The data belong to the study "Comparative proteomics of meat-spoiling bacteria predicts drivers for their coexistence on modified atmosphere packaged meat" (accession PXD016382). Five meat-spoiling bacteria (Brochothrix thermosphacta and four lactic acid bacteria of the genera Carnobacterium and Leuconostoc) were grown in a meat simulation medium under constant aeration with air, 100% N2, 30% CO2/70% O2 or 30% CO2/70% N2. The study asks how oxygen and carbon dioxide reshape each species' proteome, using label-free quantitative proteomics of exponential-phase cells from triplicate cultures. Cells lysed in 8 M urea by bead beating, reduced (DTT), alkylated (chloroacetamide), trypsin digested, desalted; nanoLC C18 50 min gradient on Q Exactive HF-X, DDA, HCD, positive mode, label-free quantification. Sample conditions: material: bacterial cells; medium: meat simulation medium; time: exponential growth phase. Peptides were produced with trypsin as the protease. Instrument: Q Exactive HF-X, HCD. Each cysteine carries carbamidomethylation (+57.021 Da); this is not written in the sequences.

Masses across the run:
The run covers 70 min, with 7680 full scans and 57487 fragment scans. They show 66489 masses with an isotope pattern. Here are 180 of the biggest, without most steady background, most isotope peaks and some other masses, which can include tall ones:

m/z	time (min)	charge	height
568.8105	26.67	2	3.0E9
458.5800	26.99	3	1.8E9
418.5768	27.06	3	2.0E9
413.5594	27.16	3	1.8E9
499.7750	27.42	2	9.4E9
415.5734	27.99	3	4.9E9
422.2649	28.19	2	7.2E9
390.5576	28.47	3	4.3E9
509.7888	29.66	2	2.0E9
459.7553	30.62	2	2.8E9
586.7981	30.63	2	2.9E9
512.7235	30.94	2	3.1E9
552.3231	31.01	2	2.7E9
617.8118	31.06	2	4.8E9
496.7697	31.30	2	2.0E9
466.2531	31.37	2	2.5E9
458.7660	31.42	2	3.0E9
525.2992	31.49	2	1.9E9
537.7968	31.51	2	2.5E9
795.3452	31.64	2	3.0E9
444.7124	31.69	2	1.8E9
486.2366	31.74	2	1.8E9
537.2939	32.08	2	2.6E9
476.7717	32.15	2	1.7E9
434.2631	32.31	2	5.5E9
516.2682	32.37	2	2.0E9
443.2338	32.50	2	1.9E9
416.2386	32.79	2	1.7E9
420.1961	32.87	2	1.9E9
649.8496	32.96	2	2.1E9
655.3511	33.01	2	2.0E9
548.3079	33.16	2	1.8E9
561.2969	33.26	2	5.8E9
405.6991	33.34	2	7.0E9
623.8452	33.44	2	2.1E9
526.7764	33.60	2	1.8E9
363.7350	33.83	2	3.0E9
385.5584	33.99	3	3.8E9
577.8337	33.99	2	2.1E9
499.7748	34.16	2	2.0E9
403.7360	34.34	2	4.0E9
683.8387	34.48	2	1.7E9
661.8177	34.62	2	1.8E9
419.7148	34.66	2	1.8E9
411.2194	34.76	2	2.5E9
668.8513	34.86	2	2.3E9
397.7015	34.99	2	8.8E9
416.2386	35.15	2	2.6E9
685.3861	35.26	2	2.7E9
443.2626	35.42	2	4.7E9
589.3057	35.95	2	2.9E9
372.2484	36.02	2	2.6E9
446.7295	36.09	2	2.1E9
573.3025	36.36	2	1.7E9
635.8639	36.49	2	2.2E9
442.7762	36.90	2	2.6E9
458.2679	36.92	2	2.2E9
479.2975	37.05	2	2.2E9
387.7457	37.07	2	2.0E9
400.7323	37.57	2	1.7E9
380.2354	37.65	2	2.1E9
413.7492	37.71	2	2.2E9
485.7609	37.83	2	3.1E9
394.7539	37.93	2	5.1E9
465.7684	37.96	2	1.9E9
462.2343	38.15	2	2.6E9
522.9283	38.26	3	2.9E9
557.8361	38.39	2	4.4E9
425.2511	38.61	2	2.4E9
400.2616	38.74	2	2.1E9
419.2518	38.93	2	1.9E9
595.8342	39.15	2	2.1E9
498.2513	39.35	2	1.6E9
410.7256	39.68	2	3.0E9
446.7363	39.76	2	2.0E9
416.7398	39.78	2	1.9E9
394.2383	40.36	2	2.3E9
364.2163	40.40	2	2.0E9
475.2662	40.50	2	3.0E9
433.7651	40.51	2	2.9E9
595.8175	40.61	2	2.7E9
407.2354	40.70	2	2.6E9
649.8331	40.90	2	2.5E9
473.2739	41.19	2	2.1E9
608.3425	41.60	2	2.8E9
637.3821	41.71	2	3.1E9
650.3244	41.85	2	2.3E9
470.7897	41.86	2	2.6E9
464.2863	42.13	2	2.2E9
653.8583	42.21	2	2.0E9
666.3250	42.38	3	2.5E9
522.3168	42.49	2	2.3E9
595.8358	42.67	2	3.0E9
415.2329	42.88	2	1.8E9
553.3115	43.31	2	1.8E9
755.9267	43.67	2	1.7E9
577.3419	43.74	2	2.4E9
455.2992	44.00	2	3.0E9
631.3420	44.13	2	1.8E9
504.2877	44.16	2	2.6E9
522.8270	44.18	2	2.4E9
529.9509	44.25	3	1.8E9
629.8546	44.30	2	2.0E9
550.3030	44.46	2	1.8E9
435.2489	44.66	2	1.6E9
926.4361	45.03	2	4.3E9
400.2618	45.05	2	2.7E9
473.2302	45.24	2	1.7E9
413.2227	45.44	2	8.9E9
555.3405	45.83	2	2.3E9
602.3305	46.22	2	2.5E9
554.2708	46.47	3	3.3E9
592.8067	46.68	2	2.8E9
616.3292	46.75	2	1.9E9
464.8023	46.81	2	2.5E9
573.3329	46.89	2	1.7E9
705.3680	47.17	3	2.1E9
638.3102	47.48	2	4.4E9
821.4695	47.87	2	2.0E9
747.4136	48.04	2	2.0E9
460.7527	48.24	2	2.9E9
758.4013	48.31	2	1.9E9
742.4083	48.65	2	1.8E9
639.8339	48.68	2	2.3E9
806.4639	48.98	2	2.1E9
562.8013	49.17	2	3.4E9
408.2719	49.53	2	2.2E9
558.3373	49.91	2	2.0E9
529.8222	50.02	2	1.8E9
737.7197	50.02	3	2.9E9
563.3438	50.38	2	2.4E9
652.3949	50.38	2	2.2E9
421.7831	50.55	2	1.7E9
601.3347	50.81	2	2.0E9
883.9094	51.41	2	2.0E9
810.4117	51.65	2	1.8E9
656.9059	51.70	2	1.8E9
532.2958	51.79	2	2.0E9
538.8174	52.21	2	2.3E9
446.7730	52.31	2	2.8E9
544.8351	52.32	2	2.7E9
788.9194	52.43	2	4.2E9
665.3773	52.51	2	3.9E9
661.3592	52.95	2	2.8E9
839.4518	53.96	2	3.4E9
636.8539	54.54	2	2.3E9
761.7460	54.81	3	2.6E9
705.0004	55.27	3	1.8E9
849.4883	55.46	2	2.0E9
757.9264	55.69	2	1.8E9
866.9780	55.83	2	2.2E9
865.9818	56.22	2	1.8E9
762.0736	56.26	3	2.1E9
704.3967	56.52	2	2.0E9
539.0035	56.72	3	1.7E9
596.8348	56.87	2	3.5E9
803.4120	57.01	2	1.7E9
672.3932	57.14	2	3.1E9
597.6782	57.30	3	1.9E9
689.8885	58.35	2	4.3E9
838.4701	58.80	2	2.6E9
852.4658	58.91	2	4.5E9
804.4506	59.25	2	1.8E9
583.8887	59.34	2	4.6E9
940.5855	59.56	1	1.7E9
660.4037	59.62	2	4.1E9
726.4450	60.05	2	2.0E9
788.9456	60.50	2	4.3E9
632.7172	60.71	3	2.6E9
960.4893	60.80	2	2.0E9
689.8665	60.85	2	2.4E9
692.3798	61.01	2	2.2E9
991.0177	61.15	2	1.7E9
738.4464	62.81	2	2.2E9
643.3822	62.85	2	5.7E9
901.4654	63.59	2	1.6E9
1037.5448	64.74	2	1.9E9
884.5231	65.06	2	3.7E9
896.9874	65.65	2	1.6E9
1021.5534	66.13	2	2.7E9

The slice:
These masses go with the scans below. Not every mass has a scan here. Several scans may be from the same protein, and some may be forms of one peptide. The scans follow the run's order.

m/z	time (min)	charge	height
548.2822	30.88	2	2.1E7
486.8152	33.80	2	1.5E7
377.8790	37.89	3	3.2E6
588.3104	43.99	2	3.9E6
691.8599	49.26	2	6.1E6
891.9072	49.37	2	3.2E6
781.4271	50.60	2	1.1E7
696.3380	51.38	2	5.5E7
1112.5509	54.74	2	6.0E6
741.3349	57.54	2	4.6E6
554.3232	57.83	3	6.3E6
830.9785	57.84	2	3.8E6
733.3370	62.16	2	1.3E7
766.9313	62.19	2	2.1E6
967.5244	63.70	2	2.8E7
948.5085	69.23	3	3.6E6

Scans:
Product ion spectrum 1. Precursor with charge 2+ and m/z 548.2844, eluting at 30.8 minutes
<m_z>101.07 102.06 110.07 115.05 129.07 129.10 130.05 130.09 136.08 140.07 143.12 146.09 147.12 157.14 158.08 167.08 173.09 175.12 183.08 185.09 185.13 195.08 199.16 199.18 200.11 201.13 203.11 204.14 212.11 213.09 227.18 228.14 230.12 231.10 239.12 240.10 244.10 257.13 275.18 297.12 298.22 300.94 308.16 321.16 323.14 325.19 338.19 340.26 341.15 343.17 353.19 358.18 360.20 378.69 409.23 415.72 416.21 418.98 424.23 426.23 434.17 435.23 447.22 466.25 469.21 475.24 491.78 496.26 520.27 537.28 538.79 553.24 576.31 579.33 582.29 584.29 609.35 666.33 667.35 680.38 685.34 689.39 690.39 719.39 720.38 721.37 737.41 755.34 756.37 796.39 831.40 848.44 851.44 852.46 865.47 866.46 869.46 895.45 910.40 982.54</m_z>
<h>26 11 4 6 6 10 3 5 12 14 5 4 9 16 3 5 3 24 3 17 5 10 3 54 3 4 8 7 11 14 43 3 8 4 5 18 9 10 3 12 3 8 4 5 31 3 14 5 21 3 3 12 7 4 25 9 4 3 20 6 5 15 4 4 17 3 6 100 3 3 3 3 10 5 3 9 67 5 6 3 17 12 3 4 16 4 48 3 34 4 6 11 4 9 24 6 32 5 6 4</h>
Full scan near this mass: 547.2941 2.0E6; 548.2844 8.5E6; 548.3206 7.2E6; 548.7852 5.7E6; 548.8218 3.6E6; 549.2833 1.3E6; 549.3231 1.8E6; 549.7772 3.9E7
Explained peaks: y1 +R (175.12), y2 +Y (338.19), y3 +A (409.23), y4 +S (496.26), y5 +L (609.35), y6 +Q (737.41), y7 +Q (865.47), b2 +ET (231.10), y2-NH3 (321.16), y6-H2O (719.39), y6-NH3 (720.38), y6-H2O++ (360.20), y7-NH3 (848.44), y7-H2O++ (424.23), b2-H2O (213.09), b3-H2O (341.15), b4-H2O (469.21), b5-H2O (582.29), a1 (102.06), a2 (203.11), int(TQQ) (358.18), int(LSAY) (435.23), Imm-Q (101.07), Imm-Y (136.08)
Interpretation: ETQQLSAYR
Conf.: very high
Not ruled out: none found
From: Cadherin domain-containing protein (CNY62_07645, A0A1D2LFK6)
Probable co-eluting peptide: LLIATHNEGK (2+, m/z 548.32): y1 (147.12), y2 (204.14), b2 (227.18), b3 (340.26), y5 (584.29), y6 (685.34), y7 (756.37), y8 (869.46)

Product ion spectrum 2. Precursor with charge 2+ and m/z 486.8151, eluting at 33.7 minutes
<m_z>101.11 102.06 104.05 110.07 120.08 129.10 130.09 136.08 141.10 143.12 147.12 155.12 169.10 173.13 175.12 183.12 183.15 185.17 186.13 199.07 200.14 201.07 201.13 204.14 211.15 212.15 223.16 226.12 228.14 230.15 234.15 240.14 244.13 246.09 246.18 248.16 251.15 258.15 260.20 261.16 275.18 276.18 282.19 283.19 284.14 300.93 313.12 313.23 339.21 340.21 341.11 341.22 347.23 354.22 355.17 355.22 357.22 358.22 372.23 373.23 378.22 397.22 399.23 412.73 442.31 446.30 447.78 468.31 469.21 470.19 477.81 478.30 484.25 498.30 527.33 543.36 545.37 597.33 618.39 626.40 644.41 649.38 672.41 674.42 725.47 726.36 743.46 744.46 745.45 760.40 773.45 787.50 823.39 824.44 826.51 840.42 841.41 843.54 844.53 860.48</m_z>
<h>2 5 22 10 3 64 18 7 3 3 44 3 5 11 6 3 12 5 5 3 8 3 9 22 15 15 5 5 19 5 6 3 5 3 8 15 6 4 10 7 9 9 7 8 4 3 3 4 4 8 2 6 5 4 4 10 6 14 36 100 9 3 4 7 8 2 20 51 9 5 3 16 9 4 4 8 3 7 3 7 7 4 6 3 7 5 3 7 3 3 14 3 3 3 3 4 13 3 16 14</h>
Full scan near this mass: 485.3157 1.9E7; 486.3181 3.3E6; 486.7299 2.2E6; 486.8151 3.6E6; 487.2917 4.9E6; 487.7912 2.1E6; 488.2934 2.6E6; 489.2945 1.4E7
Explained peaks: y1 +K (147.12), y2 +T (248.16), y3 +V (347.23), y4 +V (446.30), y5 +V (545.37), y6 +E (674.42), y7 +L (787.50), y8 +G (844.53), b2 +KG (186.13), b5 +LEV (527.33), b6 +V (626.40), b7 +V (725.47), b8 +T (826.51), y1-H2O (129.10), y1-NH3 (130.09), y2-H2O (230.15), b2-NH3 (169.10), b3-NH3 (282.19), a1 (101.11), p-H2O++ (477.81), p-NH3++ (478.30), Imm-E (102.06)
Interpretation: KGLEVVVTK
Conf.: very high
Not ruled out: none found
From: Adapter protein MecA (mecA, A0A1D2L7U5)

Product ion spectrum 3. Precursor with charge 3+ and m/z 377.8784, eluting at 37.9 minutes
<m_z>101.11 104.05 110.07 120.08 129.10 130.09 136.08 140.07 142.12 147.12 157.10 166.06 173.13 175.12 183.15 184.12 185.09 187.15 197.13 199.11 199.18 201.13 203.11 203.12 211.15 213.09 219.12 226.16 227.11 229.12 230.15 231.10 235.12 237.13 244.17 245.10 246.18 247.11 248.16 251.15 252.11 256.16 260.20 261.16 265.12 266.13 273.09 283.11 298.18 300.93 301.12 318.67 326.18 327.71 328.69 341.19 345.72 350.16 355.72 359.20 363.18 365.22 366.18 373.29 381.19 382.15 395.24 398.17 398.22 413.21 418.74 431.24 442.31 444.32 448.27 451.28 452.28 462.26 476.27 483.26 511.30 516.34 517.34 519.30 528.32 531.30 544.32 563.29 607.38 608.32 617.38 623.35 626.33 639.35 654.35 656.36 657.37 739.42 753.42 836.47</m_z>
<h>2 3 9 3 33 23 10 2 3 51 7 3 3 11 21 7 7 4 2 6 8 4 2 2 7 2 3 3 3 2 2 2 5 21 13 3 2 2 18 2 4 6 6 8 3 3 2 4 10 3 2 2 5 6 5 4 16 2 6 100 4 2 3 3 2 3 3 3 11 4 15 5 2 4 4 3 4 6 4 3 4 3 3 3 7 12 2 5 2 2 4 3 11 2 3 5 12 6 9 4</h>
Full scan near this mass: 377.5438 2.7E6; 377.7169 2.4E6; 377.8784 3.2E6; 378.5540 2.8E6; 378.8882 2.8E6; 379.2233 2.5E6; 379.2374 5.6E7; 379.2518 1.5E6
Explained peaks: y1 +K (147.12), y4 +QLM (519.30), y5 +H (656.36), y5++ (328.69), y6 +P (753.42), y1-H2O (129.10), y1-NH3 (130.09), b2-H2O (197.13), a2 (187.15), Imm-K (101.11), Imm-M (104.05), Imm-H (110.07), Imm-Y (136.08), y5 isotope (657.37)
Interpretation: LTYPHQLMK with an M+1 precursor
Conf.: high
Not ruled out: none found
From: Ribosomal RNA large subunit methyltransferase H (rlmH, A0A1D2LF38)

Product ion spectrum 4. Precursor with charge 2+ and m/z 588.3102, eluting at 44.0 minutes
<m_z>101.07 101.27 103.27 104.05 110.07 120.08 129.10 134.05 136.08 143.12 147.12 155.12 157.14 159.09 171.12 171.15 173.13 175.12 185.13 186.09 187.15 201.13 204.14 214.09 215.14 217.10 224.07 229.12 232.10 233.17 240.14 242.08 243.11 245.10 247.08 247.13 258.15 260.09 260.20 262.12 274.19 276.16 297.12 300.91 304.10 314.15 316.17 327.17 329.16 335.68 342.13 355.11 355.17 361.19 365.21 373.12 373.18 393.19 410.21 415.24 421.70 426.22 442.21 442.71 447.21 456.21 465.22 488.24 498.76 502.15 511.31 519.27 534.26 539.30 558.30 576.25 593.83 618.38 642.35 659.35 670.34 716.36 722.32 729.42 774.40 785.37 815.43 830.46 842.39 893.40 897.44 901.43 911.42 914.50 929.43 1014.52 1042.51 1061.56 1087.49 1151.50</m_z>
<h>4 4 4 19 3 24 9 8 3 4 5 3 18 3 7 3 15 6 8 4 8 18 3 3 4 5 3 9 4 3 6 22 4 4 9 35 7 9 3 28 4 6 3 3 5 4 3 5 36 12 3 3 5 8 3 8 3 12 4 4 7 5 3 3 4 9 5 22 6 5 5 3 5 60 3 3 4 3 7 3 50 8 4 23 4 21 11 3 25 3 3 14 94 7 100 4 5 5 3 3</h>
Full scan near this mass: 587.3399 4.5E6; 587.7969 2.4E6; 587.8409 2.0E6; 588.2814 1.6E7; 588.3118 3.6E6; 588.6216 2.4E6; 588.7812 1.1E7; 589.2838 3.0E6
Explained peaks: y1 +K (147.12), y2 +E (276.16), y4 +PD (488.24), y6 +EV (716.36), y7 +V (815.43), y8 +V (914.50), b2 +FN (262.12), b3 +V (361.19), y1-H2O (129.10), y2-H2O (258.15), y3-H2O (373.18), b2-NH3 (245.10), Imm-F (120.08)
Interpretation: FNVVEVPDEK
Conf.: very high
Not ruled out: none found
From: Ribosomal RNA large subunit methyltransferase H (rlmH, A0A1D2LF38)

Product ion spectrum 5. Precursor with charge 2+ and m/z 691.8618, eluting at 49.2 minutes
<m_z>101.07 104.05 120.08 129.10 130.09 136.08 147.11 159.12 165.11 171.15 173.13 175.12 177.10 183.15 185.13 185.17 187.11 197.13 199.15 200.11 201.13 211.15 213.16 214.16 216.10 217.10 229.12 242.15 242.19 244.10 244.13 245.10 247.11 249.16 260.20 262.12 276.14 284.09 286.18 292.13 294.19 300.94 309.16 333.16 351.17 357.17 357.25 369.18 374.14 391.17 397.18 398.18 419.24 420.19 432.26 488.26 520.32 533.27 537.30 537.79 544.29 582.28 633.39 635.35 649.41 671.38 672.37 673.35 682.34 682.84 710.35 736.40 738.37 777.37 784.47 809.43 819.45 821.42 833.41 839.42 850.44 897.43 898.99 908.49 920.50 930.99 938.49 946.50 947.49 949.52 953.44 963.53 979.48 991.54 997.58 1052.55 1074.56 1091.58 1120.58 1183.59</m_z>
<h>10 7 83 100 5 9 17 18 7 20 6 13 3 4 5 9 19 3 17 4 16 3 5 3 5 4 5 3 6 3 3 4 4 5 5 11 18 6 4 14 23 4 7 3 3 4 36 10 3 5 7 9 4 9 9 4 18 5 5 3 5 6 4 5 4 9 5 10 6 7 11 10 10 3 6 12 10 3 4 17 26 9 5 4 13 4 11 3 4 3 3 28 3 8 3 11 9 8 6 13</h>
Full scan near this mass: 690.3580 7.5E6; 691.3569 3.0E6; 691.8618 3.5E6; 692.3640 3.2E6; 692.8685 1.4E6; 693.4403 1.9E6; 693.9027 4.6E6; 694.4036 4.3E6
Explained peaks: y1 +K (147.11), y2 +I (260.20), y3 +P (357.25), y4 +Y (520.32), y5 +D (635.35), y6 +T (736.40), y7 +N (850.44), y8 +L (963.53), y9 +Q (1091.58), b3 +SGF (292.13), b4 +Q (420.19), b5 +L (533.27), y1-H2O (129.10), y1-NH3 (130.09), y2-H2O (242.19), y7-NH3 (833.41), y8-NH3 (946.50), y9-NH3 (1074.56), int(GFQ) (333.16), Imm-Q (101.07), Imm-F (120.08), Imm-Y (136.08)
Interpretation: SGFQLNTDYPIK
Conf.: very high
Not ruled out: none found
From: Probable nicotinate-nucleotide adenylyltransferase (nadD, A0A1D2LBH4)
Probable co-eluting peptide: FNEATGETLLMR (2+, m/z 691.35): y1 (175.12), b2 (262.12), b3 (391.17), y7 (819.45), y8 (920.50), y9 (991.54), y10 (1120.58)

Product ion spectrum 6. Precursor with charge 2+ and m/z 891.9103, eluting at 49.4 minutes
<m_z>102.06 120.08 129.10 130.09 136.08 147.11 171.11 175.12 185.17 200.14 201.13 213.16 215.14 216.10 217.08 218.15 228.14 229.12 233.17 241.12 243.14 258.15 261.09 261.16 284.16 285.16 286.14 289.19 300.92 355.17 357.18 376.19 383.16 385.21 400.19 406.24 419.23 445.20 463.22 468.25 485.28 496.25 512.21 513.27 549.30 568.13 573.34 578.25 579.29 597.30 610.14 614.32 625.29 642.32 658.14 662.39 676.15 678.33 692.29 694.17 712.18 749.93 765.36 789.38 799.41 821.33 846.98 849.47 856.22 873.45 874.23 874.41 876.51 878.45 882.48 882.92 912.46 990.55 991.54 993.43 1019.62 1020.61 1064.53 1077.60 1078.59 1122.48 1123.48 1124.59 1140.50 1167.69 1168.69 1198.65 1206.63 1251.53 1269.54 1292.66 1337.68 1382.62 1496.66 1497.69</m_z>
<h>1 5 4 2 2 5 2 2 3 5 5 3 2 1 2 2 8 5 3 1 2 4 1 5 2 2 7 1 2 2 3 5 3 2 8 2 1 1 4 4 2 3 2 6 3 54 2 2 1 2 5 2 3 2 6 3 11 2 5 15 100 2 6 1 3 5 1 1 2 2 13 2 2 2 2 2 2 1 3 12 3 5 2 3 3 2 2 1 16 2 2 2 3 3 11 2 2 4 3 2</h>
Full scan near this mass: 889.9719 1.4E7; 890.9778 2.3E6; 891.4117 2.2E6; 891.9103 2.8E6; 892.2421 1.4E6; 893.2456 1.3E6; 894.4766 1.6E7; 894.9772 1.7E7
Explained peaks: y1 +K (147.11), y2 +N (261.16), y3 +D (376.19), y4 +S (463.22), y5 +D (578.25), y6 +N (692.29), y7 +E (821.33), y9 +TA (993.43), y10 +F (1140.50), y11 +E (1269.54), y12 +L (1382.62), y13 +N (1496.66), b3 +DGI (286.14), b4 +N (400.19), b5 +L (513.27), b6 +E (642.32), b7 +F (789.38), y1-H2O (129.10), y1-NH3 (130.09), y10-H2O (1122.48), y10-NH3 (1123.48), y11-H2O (1251.53), b4-NH3 (383.16), b5-NH3 (496.25), b6-NH3 (625.29), a3 (258.15), a5 (485.28), a6 (614.32), int(GIN) (285.16), int(NLE) (357.18), Imm-E (102.06), Imm-F (120.08)
Interpretation: DGINLEFTAENDSDNK with an M+1 precursor
Conf.: very high
Not ruled out: none found
From: Adapter protein MecA (mecA, A0A1D2L7U5)

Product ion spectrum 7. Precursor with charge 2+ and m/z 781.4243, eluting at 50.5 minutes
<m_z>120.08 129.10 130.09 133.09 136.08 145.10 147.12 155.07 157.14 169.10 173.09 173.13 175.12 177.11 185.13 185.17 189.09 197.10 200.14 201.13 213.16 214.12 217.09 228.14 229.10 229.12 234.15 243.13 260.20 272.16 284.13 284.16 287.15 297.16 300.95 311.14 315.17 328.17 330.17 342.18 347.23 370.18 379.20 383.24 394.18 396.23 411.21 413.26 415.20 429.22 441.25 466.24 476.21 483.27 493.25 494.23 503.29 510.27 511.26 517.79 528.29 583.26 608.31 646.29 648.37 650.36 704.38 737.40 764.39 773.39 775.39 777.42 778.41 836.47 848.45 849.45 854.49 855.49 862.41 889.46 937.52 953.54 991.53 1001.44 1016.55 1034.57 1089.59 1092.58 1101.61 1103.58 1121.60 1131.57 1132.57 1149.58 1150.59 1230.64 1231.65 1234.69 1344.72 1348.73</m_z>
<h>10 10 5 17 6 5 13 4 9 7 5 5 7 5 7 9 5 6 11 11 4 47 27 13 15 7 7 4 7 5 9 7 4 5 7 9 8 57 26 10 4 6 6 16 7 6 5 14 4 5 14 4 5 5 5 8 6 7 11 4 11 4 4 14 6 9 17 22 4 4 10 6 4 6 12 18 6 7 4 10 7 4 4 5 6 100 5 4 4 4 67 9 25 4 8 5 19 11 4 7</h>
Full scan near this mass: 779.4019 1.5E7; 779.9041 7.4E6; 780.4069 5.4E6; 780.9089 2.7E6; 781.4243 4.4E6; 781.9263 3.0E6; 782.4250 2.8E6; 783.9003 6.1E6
Explained peaks: y1 +K (147.12), y2 +L (260.20), y4 +QD (503.29), y5 +F (650.36), y6 +S (737.40), y7 +V (836.47), y8 +T (937.52), y9 +P (1034.57), y9++ (517.79), y10 +S (1121.60), y11 +L (1234.69), y12 +N (1348.73), b2 +VN (214.12), b3 +N (328.17), b4 +L (441.25), b5 +S (528.29), y1-H2O (129.10), y1-NH3 (130.09), y9-H2O (1016.55), y10-H2O (1103.58), b2-NH3 (197.10), b3-NH3 (311.14), b5-H2O (510.27), b5-NH3 (511.26), b6-NH3 (608.31), a4 (413.26), int(LS-CO) (173.13), int(NL-CO) (200.14), int(LS) (201.13), int(NL) (228.14), int(NN) (229.10), int(DL) (229.12), int(NLS-H2O) (297.16), int(NLS) (315.17), int(NNL) (342.18), Imm-F (120.08)
Interpretation: VNNLSPTVSFQDLK
Conf.: very high
Not ruled out: none found
From: Cadherin domain-containing protein (CNY62_07645, A0A1D2LFK6)

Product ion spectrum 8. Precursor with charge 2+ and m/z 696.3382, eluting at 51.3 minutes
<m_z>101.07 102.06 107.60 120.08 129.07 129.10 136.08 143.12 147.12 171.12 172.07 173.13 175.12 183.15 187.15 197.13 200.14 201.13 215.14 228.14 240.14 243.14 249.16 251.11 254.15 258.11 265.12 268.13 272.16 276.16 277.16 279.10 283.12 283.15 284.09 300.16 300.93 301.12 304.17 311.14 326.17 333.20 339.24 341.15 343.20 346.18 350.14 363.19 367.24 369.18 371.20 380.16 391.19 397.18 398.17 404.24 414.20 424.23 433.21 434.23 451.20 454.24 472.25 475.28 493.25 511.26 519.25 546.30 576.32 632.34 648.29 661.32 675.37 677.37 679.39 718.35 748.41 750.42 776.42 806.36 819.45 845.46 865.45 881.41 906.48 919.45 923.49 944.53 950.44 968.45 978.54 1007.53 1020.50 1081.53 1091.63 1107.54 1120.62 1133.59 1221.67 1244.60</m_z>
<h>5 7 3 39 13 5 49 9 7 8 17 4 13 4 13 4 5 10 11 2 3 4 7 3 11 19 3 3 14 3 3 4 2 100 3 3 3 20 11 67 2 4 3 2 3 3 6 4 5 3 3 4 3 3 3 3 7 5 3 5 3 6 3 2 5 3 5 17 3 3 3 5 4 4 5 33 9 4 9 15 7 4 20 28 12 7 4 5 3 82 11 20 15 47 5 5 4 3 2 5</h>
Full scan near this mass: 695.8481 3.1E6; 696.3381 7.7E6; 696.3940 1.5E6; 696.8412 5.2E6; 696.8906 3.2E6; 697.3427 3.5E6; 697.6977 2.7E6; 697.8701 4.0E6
Explained peaks: y1 +R (175.12), y2 +E (304.17), y3 +E (433.21), y4 +L (546.30), y5 +D (661.32), y6 +G (718.35), y7 +Y (881.41), y8 +S (968.45), y9 +I (1081.53), y10 +Y (1244.60), b2 +FY (311.14), b3 +I (424.23), b4 +S (511.26), y8-H2O (950.44), b4-H2O (493.25), a2 (283.15), int(IS-CO) (173.13), int(IS) (201.13), int(LE-CO) (215.14), int(LE) (243.14), int(YI-CO) (249.16), int(SY) (251.11), int(YI) (277.16), Imm-E (102.06), Imm-F (120.08), Imm-Y (136.08)
Interpretation: FYISYGDLEER
Conf.: very high
Not ruled out: none found
From: Adapter protein MecA (mecA, A0A1D2L7U5)
Probable co-eluting peptide: GAEITISAEGADEK (2+, m/z 695.85): b2 (129.07), y1 (147.12), b3 (258.11), y2 (276.16), b4 (371.20), y3 (391.19), b5 (472.25), y5 (519.25), y6 (648.29), y8 (806.36), y9 (919.45), y10 (1020.50), y11 (1133.59)

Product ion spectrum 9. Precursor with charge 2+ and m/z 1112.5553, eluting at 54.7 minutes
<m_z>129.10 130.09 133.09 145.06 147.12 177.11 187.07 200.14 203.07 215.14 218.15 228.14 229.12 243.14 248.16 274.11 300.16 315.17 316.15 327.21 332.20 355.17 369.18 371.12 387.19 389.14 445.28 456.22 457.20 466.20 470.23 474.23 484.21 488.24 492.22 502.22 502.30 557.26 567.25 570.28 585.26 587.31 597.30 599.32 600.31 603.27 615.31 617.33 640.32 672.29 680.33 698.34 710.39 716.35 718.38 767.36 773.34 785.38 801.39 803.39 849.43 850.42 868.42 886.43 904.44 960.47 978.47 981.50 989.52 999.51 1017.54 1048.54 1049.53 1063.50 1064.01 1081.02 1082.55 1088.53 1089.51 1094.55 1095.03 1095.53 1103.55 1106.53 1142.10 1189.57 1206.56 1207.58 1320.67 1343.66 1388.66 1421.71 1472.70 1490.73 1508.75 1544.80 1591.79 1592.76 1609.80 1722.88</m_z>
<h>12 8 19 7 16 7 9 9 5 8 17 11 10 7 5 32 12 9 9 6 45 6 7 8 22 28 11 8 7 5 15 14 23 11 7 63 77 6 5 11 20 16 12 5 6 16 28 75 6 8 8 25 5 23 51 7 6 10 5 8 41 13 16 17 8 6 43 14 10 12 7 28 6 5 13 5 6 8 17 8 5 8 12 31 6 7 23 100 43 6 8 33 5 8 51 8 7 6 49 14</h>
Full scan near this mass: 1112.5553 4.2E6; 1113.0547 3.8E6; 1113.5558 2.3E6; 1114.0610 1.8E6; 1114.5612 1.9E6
Explained peaks: y1 +K (147.12), y2 +A (218.15), y3 +N (332.20), y4 +I (445.28), y5 +G (502.30), y6 +N(deam) (617.33), y7 +T (718.38), y8 +M (849.43), y9 +E (978.47), y10 +Q (1106.53), y11 +T (1207.58), y12 +L (1320.67), y13 +T (1421.71), y14 +S (1508.75), y15 +T (1609.80), y16 +L (1722.88), b2 +LD (229.12), b3 +S (316.15), b5 +GE (502.22), b6 +L (615.31), b7 +T (716.35), b8 +S (803.39), b9 +T (904.44), y1-H2O (129.10), y1-NH3 (130.09), y2-H2O (200.14), y3-NH3 (315.17), y6-NH3 (600.31), y10-H2O (1088.53), y10-NH3 (1089.51), y11-H2O (1189.57), y14-H2O (1490.73), y15-H2O (1591.79), y15-NH3 (1592.76), b4-H2O (355.17), b5-H2O (484.21), b6-H2O (597.30), b7-H2O (698.34), b8-H2O (785.38), b9-H2O (886.43), b10-H2O (999.51), a5 (474.23), a6 (587.31), p-H2O++ (1103.55), int(SG) (145.06), int(GE) (187.07), int(DS) (203.07), int(LT) (215.14), int(IN) (228.14), int(EL) (243.14), int(SGE) (274.11), int(GEL) (300.16), int(SGEL) (387.19), int(DSGE) (389.14)
Interpretation: LDSGELTSTLTQEMTN(deam)GINAK
Conf.: very high
Not ruled out: none found
From: Zinc-type alcohol dehydrogenase-like protein (CNY62_09460, A0A1D2K872)

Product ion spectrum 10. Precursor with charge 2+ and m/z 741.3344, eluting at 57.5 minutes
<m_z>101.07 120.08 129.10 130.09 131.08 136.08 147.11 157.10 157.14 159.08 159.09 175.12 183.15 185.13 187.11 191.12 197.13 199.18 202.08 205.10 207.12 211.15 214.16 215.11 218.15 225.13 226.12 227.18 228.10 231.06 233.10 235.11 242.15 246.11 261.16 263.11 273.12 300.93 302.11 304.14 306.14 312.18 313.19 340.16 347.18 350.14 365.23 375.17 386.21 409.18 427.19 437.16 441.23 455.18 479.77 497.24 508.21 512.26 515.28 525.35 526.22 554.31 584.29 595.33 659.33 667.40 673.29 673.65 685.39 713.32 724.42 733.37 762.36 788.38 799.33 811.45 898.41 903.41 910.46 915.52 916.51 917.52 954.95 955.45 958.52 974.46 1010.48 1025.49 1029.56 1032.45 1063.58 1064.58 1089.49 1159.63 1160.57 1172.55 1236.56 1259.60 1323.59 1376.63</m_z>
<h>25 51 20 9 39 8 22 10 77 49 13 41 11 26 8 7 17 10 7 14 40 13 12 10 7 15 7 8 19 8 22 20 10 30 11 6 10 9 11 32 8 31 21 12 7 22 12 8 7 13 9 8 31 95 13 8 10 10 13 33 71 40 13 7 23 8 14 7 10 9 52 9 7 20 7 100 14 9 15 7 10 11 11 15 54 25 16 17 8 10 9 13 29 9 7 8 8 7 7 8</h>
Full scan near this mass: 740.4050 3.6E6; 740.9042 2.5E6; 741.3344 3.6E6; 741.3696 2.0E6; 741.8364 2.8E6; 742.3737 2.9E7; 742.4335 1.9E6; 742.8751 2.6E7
Explained peaks: y1 +K (147.11), y2 +A (218.15), y3 +F (365.23), y4 +M(ox) (512.26), y5 +F (659.33), y6 +E (788.38), y7 +W (974.46), y8 +D (1089.49), y9 +F (1236.56), y10 +S (1323.59), b2 +SA (159.08), b3 +S (246.11), b5 +FD (508.21), y1-H2O (129.10), y1-NH3 (130.09), y5-CH4SO (595.33), y7-CH4SO (910.46), y8-CH4SO (1025.49), y9-CH4SO (1172.55), y10-CH4SO (1259.60), y11-H2O (1376.63), b3-H2O (228.10), b4-H2O (375.17), a2 (131.08), int(SFD) (350.14), Imm-F (120.08), Imm-W (159.09)
Interpretation: SASFDWEFM(ox)FAK
Conf.: very high
Not ruled out: none found
From: Zinc-type alcohol dehydrogenase-like protein (CNY62_09460, A0A1D2K872)

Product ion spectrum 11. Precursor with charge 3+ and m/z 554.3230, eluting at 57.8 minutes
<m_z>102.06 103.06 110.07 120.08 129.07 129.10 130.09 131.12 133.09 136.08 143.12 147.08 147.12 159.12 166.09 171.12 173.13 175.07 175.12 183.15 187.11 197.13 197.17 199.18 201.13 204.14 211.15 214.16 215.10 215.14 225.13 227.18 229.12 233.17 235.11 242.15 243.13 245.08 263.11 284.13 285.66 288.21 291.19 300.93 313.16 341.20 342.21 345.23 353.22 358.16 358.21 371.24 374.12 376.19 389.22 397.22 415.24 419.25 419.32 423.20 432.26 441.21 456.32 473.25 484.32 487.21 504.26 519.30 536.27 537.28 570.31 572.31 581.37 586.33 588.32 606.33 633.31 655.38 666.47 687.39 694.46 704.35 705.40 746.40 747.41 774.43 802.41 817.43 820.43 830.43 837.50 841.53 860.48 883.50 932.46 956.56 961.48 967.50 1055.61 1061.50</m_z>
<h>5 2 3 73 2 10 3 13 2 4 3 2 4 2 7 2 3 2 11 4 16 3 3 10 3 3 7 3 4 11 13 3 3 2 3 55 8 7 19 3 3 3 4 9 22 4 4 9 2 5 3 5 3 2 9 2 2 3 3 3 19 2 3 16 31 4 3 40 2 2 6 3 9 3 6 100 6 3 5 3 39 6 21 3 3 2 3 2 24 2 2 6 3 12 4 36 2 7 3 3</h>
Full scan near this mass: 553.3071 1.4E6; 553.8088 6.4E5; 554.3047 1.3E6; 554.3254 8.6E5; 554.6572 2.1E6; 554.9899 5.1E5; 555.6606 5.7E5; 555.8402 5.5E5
Explained peaks: y1 +R (175.12), y2 +I (288.21), y3 +G (345.23), y4 +S (432.26), y5 +S (519.30), y6 +S (606.33), y7 +V (705.40), y8 +D (820.43), y9 +F (967.50), b3 +KLE (371.24), b4 +L (484.32), b5 +P (581.37), b5++ (291.19), b6 +L (694.46), b7 +F (841.53), b8 +D (956.56), y4-NH3 (415.24), y6-H2O (588.32), y7-H2O (687.39), y8-H2O (802.41), b3-H2O (353.22), a4 (456.32), a6 (666.47), int(GI-CO) (143.12), int(SS-CO) (147.08), int(VS-CO) (159.12), int(GI) (171.12), int(SS) (175.07), int(LP-CO) (183.15), int(VS) (187.11), int(LP) (211.15), int(DV) (215.10), int(FD-CO) (235.11), int(FD) (263.11), int(LFD) (376.19), int(PLFD) (473.25), int(PLFDV) (572.31), Imm-E (102.06), Imm-F (120.08)
Interpretation: KLELPLFDVSSSGIR
Conf.: very high
Not ruled out: none found
From: Probable nicotinate-nucleotide adenylyltransferase (nadD, A0A1D2LBH4)

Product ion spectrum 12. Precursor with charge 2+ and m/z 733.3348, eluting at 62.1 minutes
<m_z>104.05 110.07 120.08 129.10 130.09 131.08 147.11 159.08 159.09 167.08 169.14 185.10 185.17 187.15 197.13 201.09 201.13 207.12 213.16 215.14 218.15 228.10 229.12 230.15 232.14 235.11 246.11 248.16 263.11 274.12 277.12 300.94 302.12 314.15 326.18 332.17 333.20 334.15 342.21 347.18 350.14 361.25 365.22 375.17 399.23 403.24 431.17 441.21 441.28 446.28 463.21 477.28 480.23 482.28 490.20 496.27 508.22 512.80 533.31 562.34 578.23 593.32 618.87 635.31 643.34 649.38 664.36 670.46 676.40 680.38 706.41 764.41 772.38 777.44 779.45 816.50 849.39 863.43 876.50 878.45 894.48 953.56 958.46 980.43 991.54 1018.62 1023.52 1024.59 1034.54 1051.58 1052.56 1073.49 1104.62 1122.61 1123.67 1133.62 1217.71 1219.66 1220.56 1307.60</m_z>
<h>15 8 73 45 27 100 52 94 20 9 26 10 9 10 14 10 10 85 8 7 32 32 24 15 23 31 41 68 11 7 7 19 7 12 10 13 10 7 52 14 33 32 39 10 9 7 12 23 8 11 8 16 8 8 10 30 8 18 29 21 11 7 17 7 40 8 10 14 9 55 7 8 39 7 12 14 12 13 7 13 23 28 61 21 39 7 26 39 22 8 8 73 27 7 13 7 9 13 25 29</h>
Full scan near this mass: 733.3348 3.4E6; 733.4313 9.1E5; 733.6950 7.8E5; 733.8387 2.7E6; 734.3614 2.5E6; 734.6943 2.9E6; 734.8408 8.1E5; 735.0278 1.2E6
Relative to scan 10, the neutral mass is about 16.00 Da lighter. The peaks in common include that scan's b2, b3, y1, y2 and y3. Shifted by that mass: that scan's y4 to 496.27, y5 to 643.34, y6 to 772.38, y7 to 958.46, y8 to 1073.49.
Explained peaks: y1 +K (147.11), y2 +A (218.15), y3 +F (365.22), y4 +M (496.27), y5 +F (643.34), y6 +E (772.38), y7 +W (958.46), y8 +D (1073.49), y9 +F (1220.56), y10 +S (1307.60), b2 +SA (159.08), b3 +S (246.11), y1-H2O (129.10), y1-NH3 (130.09), y2-NH3 (201.13), b3-H2O (228.10), b4-H2O (375.17), b5-H2O (490.20), a2 (131.08), int(SFD) (350.14), int(DWE) (431.17), int(WEF) (463.21), int(FDWE) (578.23), Imm-M (104.05), Imm-F (120.08), Imm-W (159.09)
Interpretation: SASFDWEFMFAK
Conf.: very high
Not ruled out: none found
From: Zinc-type alcohol dehydrogenase-like protein (CNY62_09460, A0A1D2K872)

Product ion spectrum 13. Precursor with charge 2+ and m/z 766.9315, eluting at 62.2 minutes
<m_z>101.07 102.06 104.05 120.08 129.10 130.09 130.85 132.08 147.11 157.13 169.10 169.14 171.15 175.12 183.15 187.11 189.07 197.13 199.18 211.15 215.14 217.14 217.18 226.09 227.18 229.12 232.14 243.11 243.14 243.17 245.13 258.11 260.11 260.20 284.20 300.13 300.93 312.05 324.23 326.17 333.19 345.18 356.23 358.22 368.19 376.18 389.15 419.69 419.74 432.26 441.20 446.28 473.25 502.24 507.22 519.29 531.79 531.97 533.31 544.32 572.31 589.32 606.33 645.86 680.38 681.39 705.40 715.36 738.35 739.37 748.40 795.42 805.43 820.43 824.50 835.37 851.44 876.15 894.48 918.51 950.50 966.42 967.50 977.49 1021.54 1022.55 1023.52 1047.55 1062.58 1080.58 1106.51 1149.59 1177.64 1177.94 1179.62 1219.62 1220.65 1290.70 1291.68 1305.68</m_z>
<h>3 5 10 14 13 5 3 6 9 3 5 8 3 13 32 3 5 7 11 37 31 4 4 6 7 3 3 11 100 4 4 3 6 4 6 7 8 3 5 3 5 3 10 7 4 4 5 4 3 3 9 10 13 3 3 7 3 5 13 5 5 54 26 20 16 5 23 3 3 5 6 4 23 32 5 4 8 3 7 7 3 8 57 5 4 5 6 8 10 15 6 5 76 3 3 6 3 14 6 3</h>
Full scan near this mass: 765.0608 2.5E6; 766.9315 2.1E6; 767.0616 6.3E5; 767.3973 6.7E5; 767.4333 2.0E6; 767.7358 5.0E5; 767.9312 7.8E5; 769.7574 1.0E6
Relative to scan 11, the neutral mass is about 128.10 Da lighter. Recurring here: that scan's y1, y5, y6, y7, y8 and y9. Shifted by that mass: that scan's b3 to 243.14 (b2 here), b4 to 356.23 (b3 here).
Explained peaks: y1 +R (175.12), y5 (519.29), y6 +S (606.33), y7 +V (705.40), y8 +D (820.43), y9 +F (967.50), y10 +L (1080.58), y11 +P (1177.64), y11++ (589.32), y12++ +L (645.86), b2 +LE (243.14), b3 +L (356.23), y10-H2O (1062.58), y10-H2O++ (531.79), a2 (215.14), int(VS-H2O) (169.10), int(LP-CO) (183.15), int(VS) (187.11), int(LP) (211.15), int(LPL) (324.23), int(PLF) (358.22), int(PLFD) (473.25), int(PLFDV) (572.31), Imm-E (102.06), Imm-F (120.08)
Interpretation: LELPLFDVSSSGIR
Conf.: very high
Not ruled out: none found
From: Probable nicotinate-nucleotide adenylyltransferase (nadD, A0A1D2LBH4)

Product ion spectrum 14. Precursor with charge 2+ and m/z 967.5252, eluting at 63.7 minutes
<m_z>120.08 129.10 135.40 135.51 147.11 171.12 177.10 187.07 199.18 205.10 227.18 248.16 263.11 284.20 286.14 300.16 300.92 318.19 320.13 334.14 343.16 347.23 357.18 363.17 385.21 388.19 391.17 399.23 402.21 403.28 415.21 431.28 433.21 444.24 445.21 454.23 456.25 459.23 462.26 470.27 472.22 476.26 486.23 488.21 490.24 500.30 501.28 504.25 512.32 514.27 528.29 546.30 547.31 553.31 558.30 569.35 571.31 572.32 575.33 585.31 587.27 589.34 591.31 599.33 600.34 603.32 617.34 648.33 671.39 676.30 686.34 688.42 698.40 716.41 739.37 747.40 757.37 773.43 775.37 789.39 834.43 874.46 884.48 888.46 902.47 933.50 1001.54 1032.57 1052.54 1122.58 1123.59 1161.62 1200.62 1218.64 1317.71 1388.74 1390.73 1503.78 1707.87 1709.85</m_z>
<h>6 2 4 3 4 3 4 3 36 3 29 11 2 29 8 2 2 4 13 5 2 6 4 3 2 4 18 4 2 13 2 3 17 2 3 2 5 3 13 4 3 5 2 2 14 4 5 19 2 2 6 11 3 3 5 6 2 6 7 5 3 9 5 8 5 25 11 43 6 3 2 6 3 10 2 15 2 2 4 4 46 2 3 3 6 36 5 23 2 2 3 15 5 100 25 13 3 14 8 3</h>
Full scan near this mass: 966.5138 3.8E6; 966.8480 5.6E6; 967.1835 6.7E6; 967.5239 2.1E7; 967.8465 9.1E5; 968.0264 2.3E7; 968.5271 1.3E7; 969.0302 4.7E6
Explained peaks: y1 +K (147.11), y2 +T (248.16), y3 +V (347.23), y4 +D (462.26), y5 +E (591.31), y6 +G (648.33), y7 +V (747.40), y8 +S (834.43), y9 +V (933.50), y10 +V (1032.57), y11 +E (1161.62), y12 +G (1218.64), y13 +V (1317.71), y14 +A (1388.74), y15 +D (1503.78), y17 +GF (1707.87), b2 +IL (227.18), b3 +G (284.20), b5 +FD (546.30), b6 +A (617.34), b7 +V (716.41), b8 +G (773.43), b9 +E (902.47), b10 +V (1001.54), y1-H2O (129.10), y12-H2O (1200.62), b5-H2O (528.29), b6-H2O (599.33), b7-H2O (698.40), a2 (199.18), a6 (589.34), int(LG) (171.12), int(GF-CO) (177.10), int(DA) (187.07), int(GF) (205.10), int(FD) (263.11), int(DAV) (286.14), int(LGF) (318.19), int(GFD) (320.13), int(FDA) (334.14), int(DAVG) (343.16), int(AVGE) (357.18), int(VGEV) (385.21), int(GFDA) (391.17), int(LGFD) (433.21), Imm-F (120.08)
Interpretation: ILGFDAVGEVVSVGEDVTK
Conf.: very high
Not ruled out: none found
From: Zinc-type alcohol dehydrogenase-like protein (CNY62_09460, A0A1D2K872)

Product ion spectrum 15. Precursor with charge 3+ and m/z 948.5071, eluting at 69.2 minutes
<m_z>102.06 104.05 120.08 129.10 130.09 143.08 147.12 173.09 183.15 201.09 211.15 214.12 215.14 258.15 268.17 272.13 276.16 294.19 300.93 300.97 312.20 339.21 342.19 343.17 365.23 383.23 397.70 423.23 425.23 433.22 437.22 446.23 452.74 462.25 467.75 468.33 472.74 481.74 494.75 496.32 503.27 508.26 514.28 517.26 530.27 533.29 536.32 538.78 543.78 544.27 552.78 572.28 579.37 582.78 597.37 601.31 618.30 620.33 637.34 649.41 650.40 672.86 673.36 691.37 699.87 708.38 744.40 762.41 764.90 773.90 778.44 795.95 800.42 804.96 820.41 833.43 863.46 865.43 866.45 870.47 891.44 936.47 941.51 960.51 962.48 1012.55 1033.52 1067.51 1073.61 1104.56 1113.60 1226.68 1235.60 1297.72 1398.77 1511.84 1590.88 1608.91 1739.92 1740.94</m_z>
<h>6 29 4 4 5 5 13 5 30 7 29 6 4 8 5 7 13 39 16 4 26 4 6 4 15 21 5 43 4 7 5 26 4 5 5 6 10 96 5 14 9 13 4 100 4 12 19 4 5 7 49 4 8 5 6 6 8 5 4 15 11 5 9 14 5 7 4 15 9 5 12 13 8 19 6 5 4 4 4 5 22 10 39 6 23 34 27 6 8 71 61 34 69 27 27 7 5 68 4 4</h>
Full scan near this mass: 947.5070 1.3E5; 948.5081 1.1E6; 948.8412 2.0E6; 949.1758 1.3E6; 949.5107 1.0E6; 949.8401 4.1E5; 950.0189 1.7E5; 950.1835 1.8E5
Explained peaks: y1 +K (147.12), y2 +E (276.16), y3 +F (423.23), y4 +L (536.32), y5 +L (649.41), y6 +E (778.44), y7 +Y (941.51), y8 +A (1012.55), y9 +T (1113.60), y10 +L (1226.68), y11 +A (1297.72), y12 +T (1398.77), y14 +PL (1608.91), y14++ (804.96), y15++ +M (870.47), b5 (533.29), b6 +S (620.33), b7 +A (691.37), b8 +A (762.41), b9 +E (891.44), b9++ (446.23), b10 +A (962.48), b10++ (481.74), b11 +A (1033.52), b11++ (517.26), b12 +A (1104.56), b12++ (552.78), b13 +M (1235.60), b13++ (618.30), b16++ +PLT (773.90), y1-H2O (129.10), y1-NH3 (130.09), y2-H2O (258.15), y7-H2O++ (462.25), y14-H2O++ (795.95), b9-H2O++ (437.22), b10-H2O++ (472.74), b11-H2O++ (508.26), b12-H2O++ (543.78), b12-NH3++ (544.27), b16-H2O++ (764.90), b17-H2O++ (800.42), int(AA) (143.08), int(TA) (173.09), int(PL-CO) (183.15), int(AE) (201.09), int(PL) (211.15), int(AAA) (214.12), int(LT) (215.14), int(AAE) (272.13), int(PLT-H2O) (294.19), int(PLT) (312.20), int(MPL) (342.19), int(AAEA) (343.17), int(PLTA) (383.23), int(PLTAL) (496.32), int(PLTALT) (597.37), Imm-E (102.06), Imm-M (104.05), Imm-F (120.08)
Interpretation: APHNISAAEAAAMPLTALTAYELLFEK
Conf.: very high
Not ruled out: none found
From: Zinc-type alcohol dehydrogenase-like protein (CNY62_09460, A0A1D2K872)

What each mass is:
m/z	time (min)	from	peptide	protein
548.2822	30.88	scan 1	ETQQLSAYR	Cadherin domain-containing protein (A0A1D2LFK6)
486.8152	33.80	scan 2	KGLEVVVTK	mecA
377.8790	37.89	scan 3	LTYPHQLMK with an M+1 precursor	rlmH
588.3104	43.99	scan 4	FNVVEVPDEK	rlmH
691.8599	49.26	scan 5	SGFQLNTDYPIK	nadD
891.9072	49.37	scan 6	DGINLEFTAENDSDNK with an M+1 precursor	mecA
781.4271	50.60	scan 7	VNNLSPTVSFQDLK	Cadherin domain-containing protein (A0A1D2LFK6)
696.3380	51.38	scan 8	FYISYGDLEER	mecA
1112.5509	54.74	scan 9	LDSGELTSTLTQEMTN(deam)GINAK	Zinc-type alcohol dehydrogenase-like protein (A0A1D2K872)
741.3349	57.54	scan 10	SASFDWEFM(ox)FAK	Zinc-type alcohol dehydrogenase-like protein (A0A1D2K872)
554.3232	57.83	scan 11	KLELPLFDVSSSGIR	nadD
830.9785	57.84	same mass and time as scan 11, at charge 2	KLELPLFDVSSSGIR	nadD
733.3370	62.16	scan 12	SASFDWEFMFAK	Zinc-type alcohol dehydrogenase-like protein (A0A1D2K872)
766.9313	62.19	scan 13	LELPLFDVSSSGIR	nadD
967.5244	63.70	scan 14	ILGFDAVGEVVSVGEDVTK	Zinc-type alcohol dehydrogenase-like protein (A0A1D2K872)
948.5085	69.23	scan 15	APHNISAAEAAAMPLTALTAYELLFEK	Zinc-type alcohol dehydrogenase-like protein (A0A1D2K872)

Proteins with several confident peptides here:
- Scans 1 and 7: 2 peptides of Cadherin domain-containing protein (CNY62_07645, A0A1D2LFK6). These scans cover residues 29-37 and 58-71 of its 104 residues.
- Scans 2, 6 and 8: 3 peptides of Adapter protein MecA (mecA, A0A1D2L7U5). These scans cover residues 13-23, 69-77 and 83-98 of its 226 residues.
- Scans 3 and 4: 2 peptides of Ribosomal RNA large subunit methyltransferase H (rlmH, A0A1D2LF38). These scans cover residues 33-42 and 130-138 of its 159 residues.
- Scans 5, 11 and 13: 3 peptides of Probable nicotinate-nucleotide adenylyltransferase (nadD, A0A1D2LBH4). These scans cover residues 135-161 of its 190 residues.
- Scans 9, 10, 12, 14 and 15: 4 peptides of Zinc-type alcohol dehydrogenase-like protein (CNY62_09460, A0A1D2K872). These scans cover residues 67-85, 118-144, 267-278 and 299-319 of its 347 residues.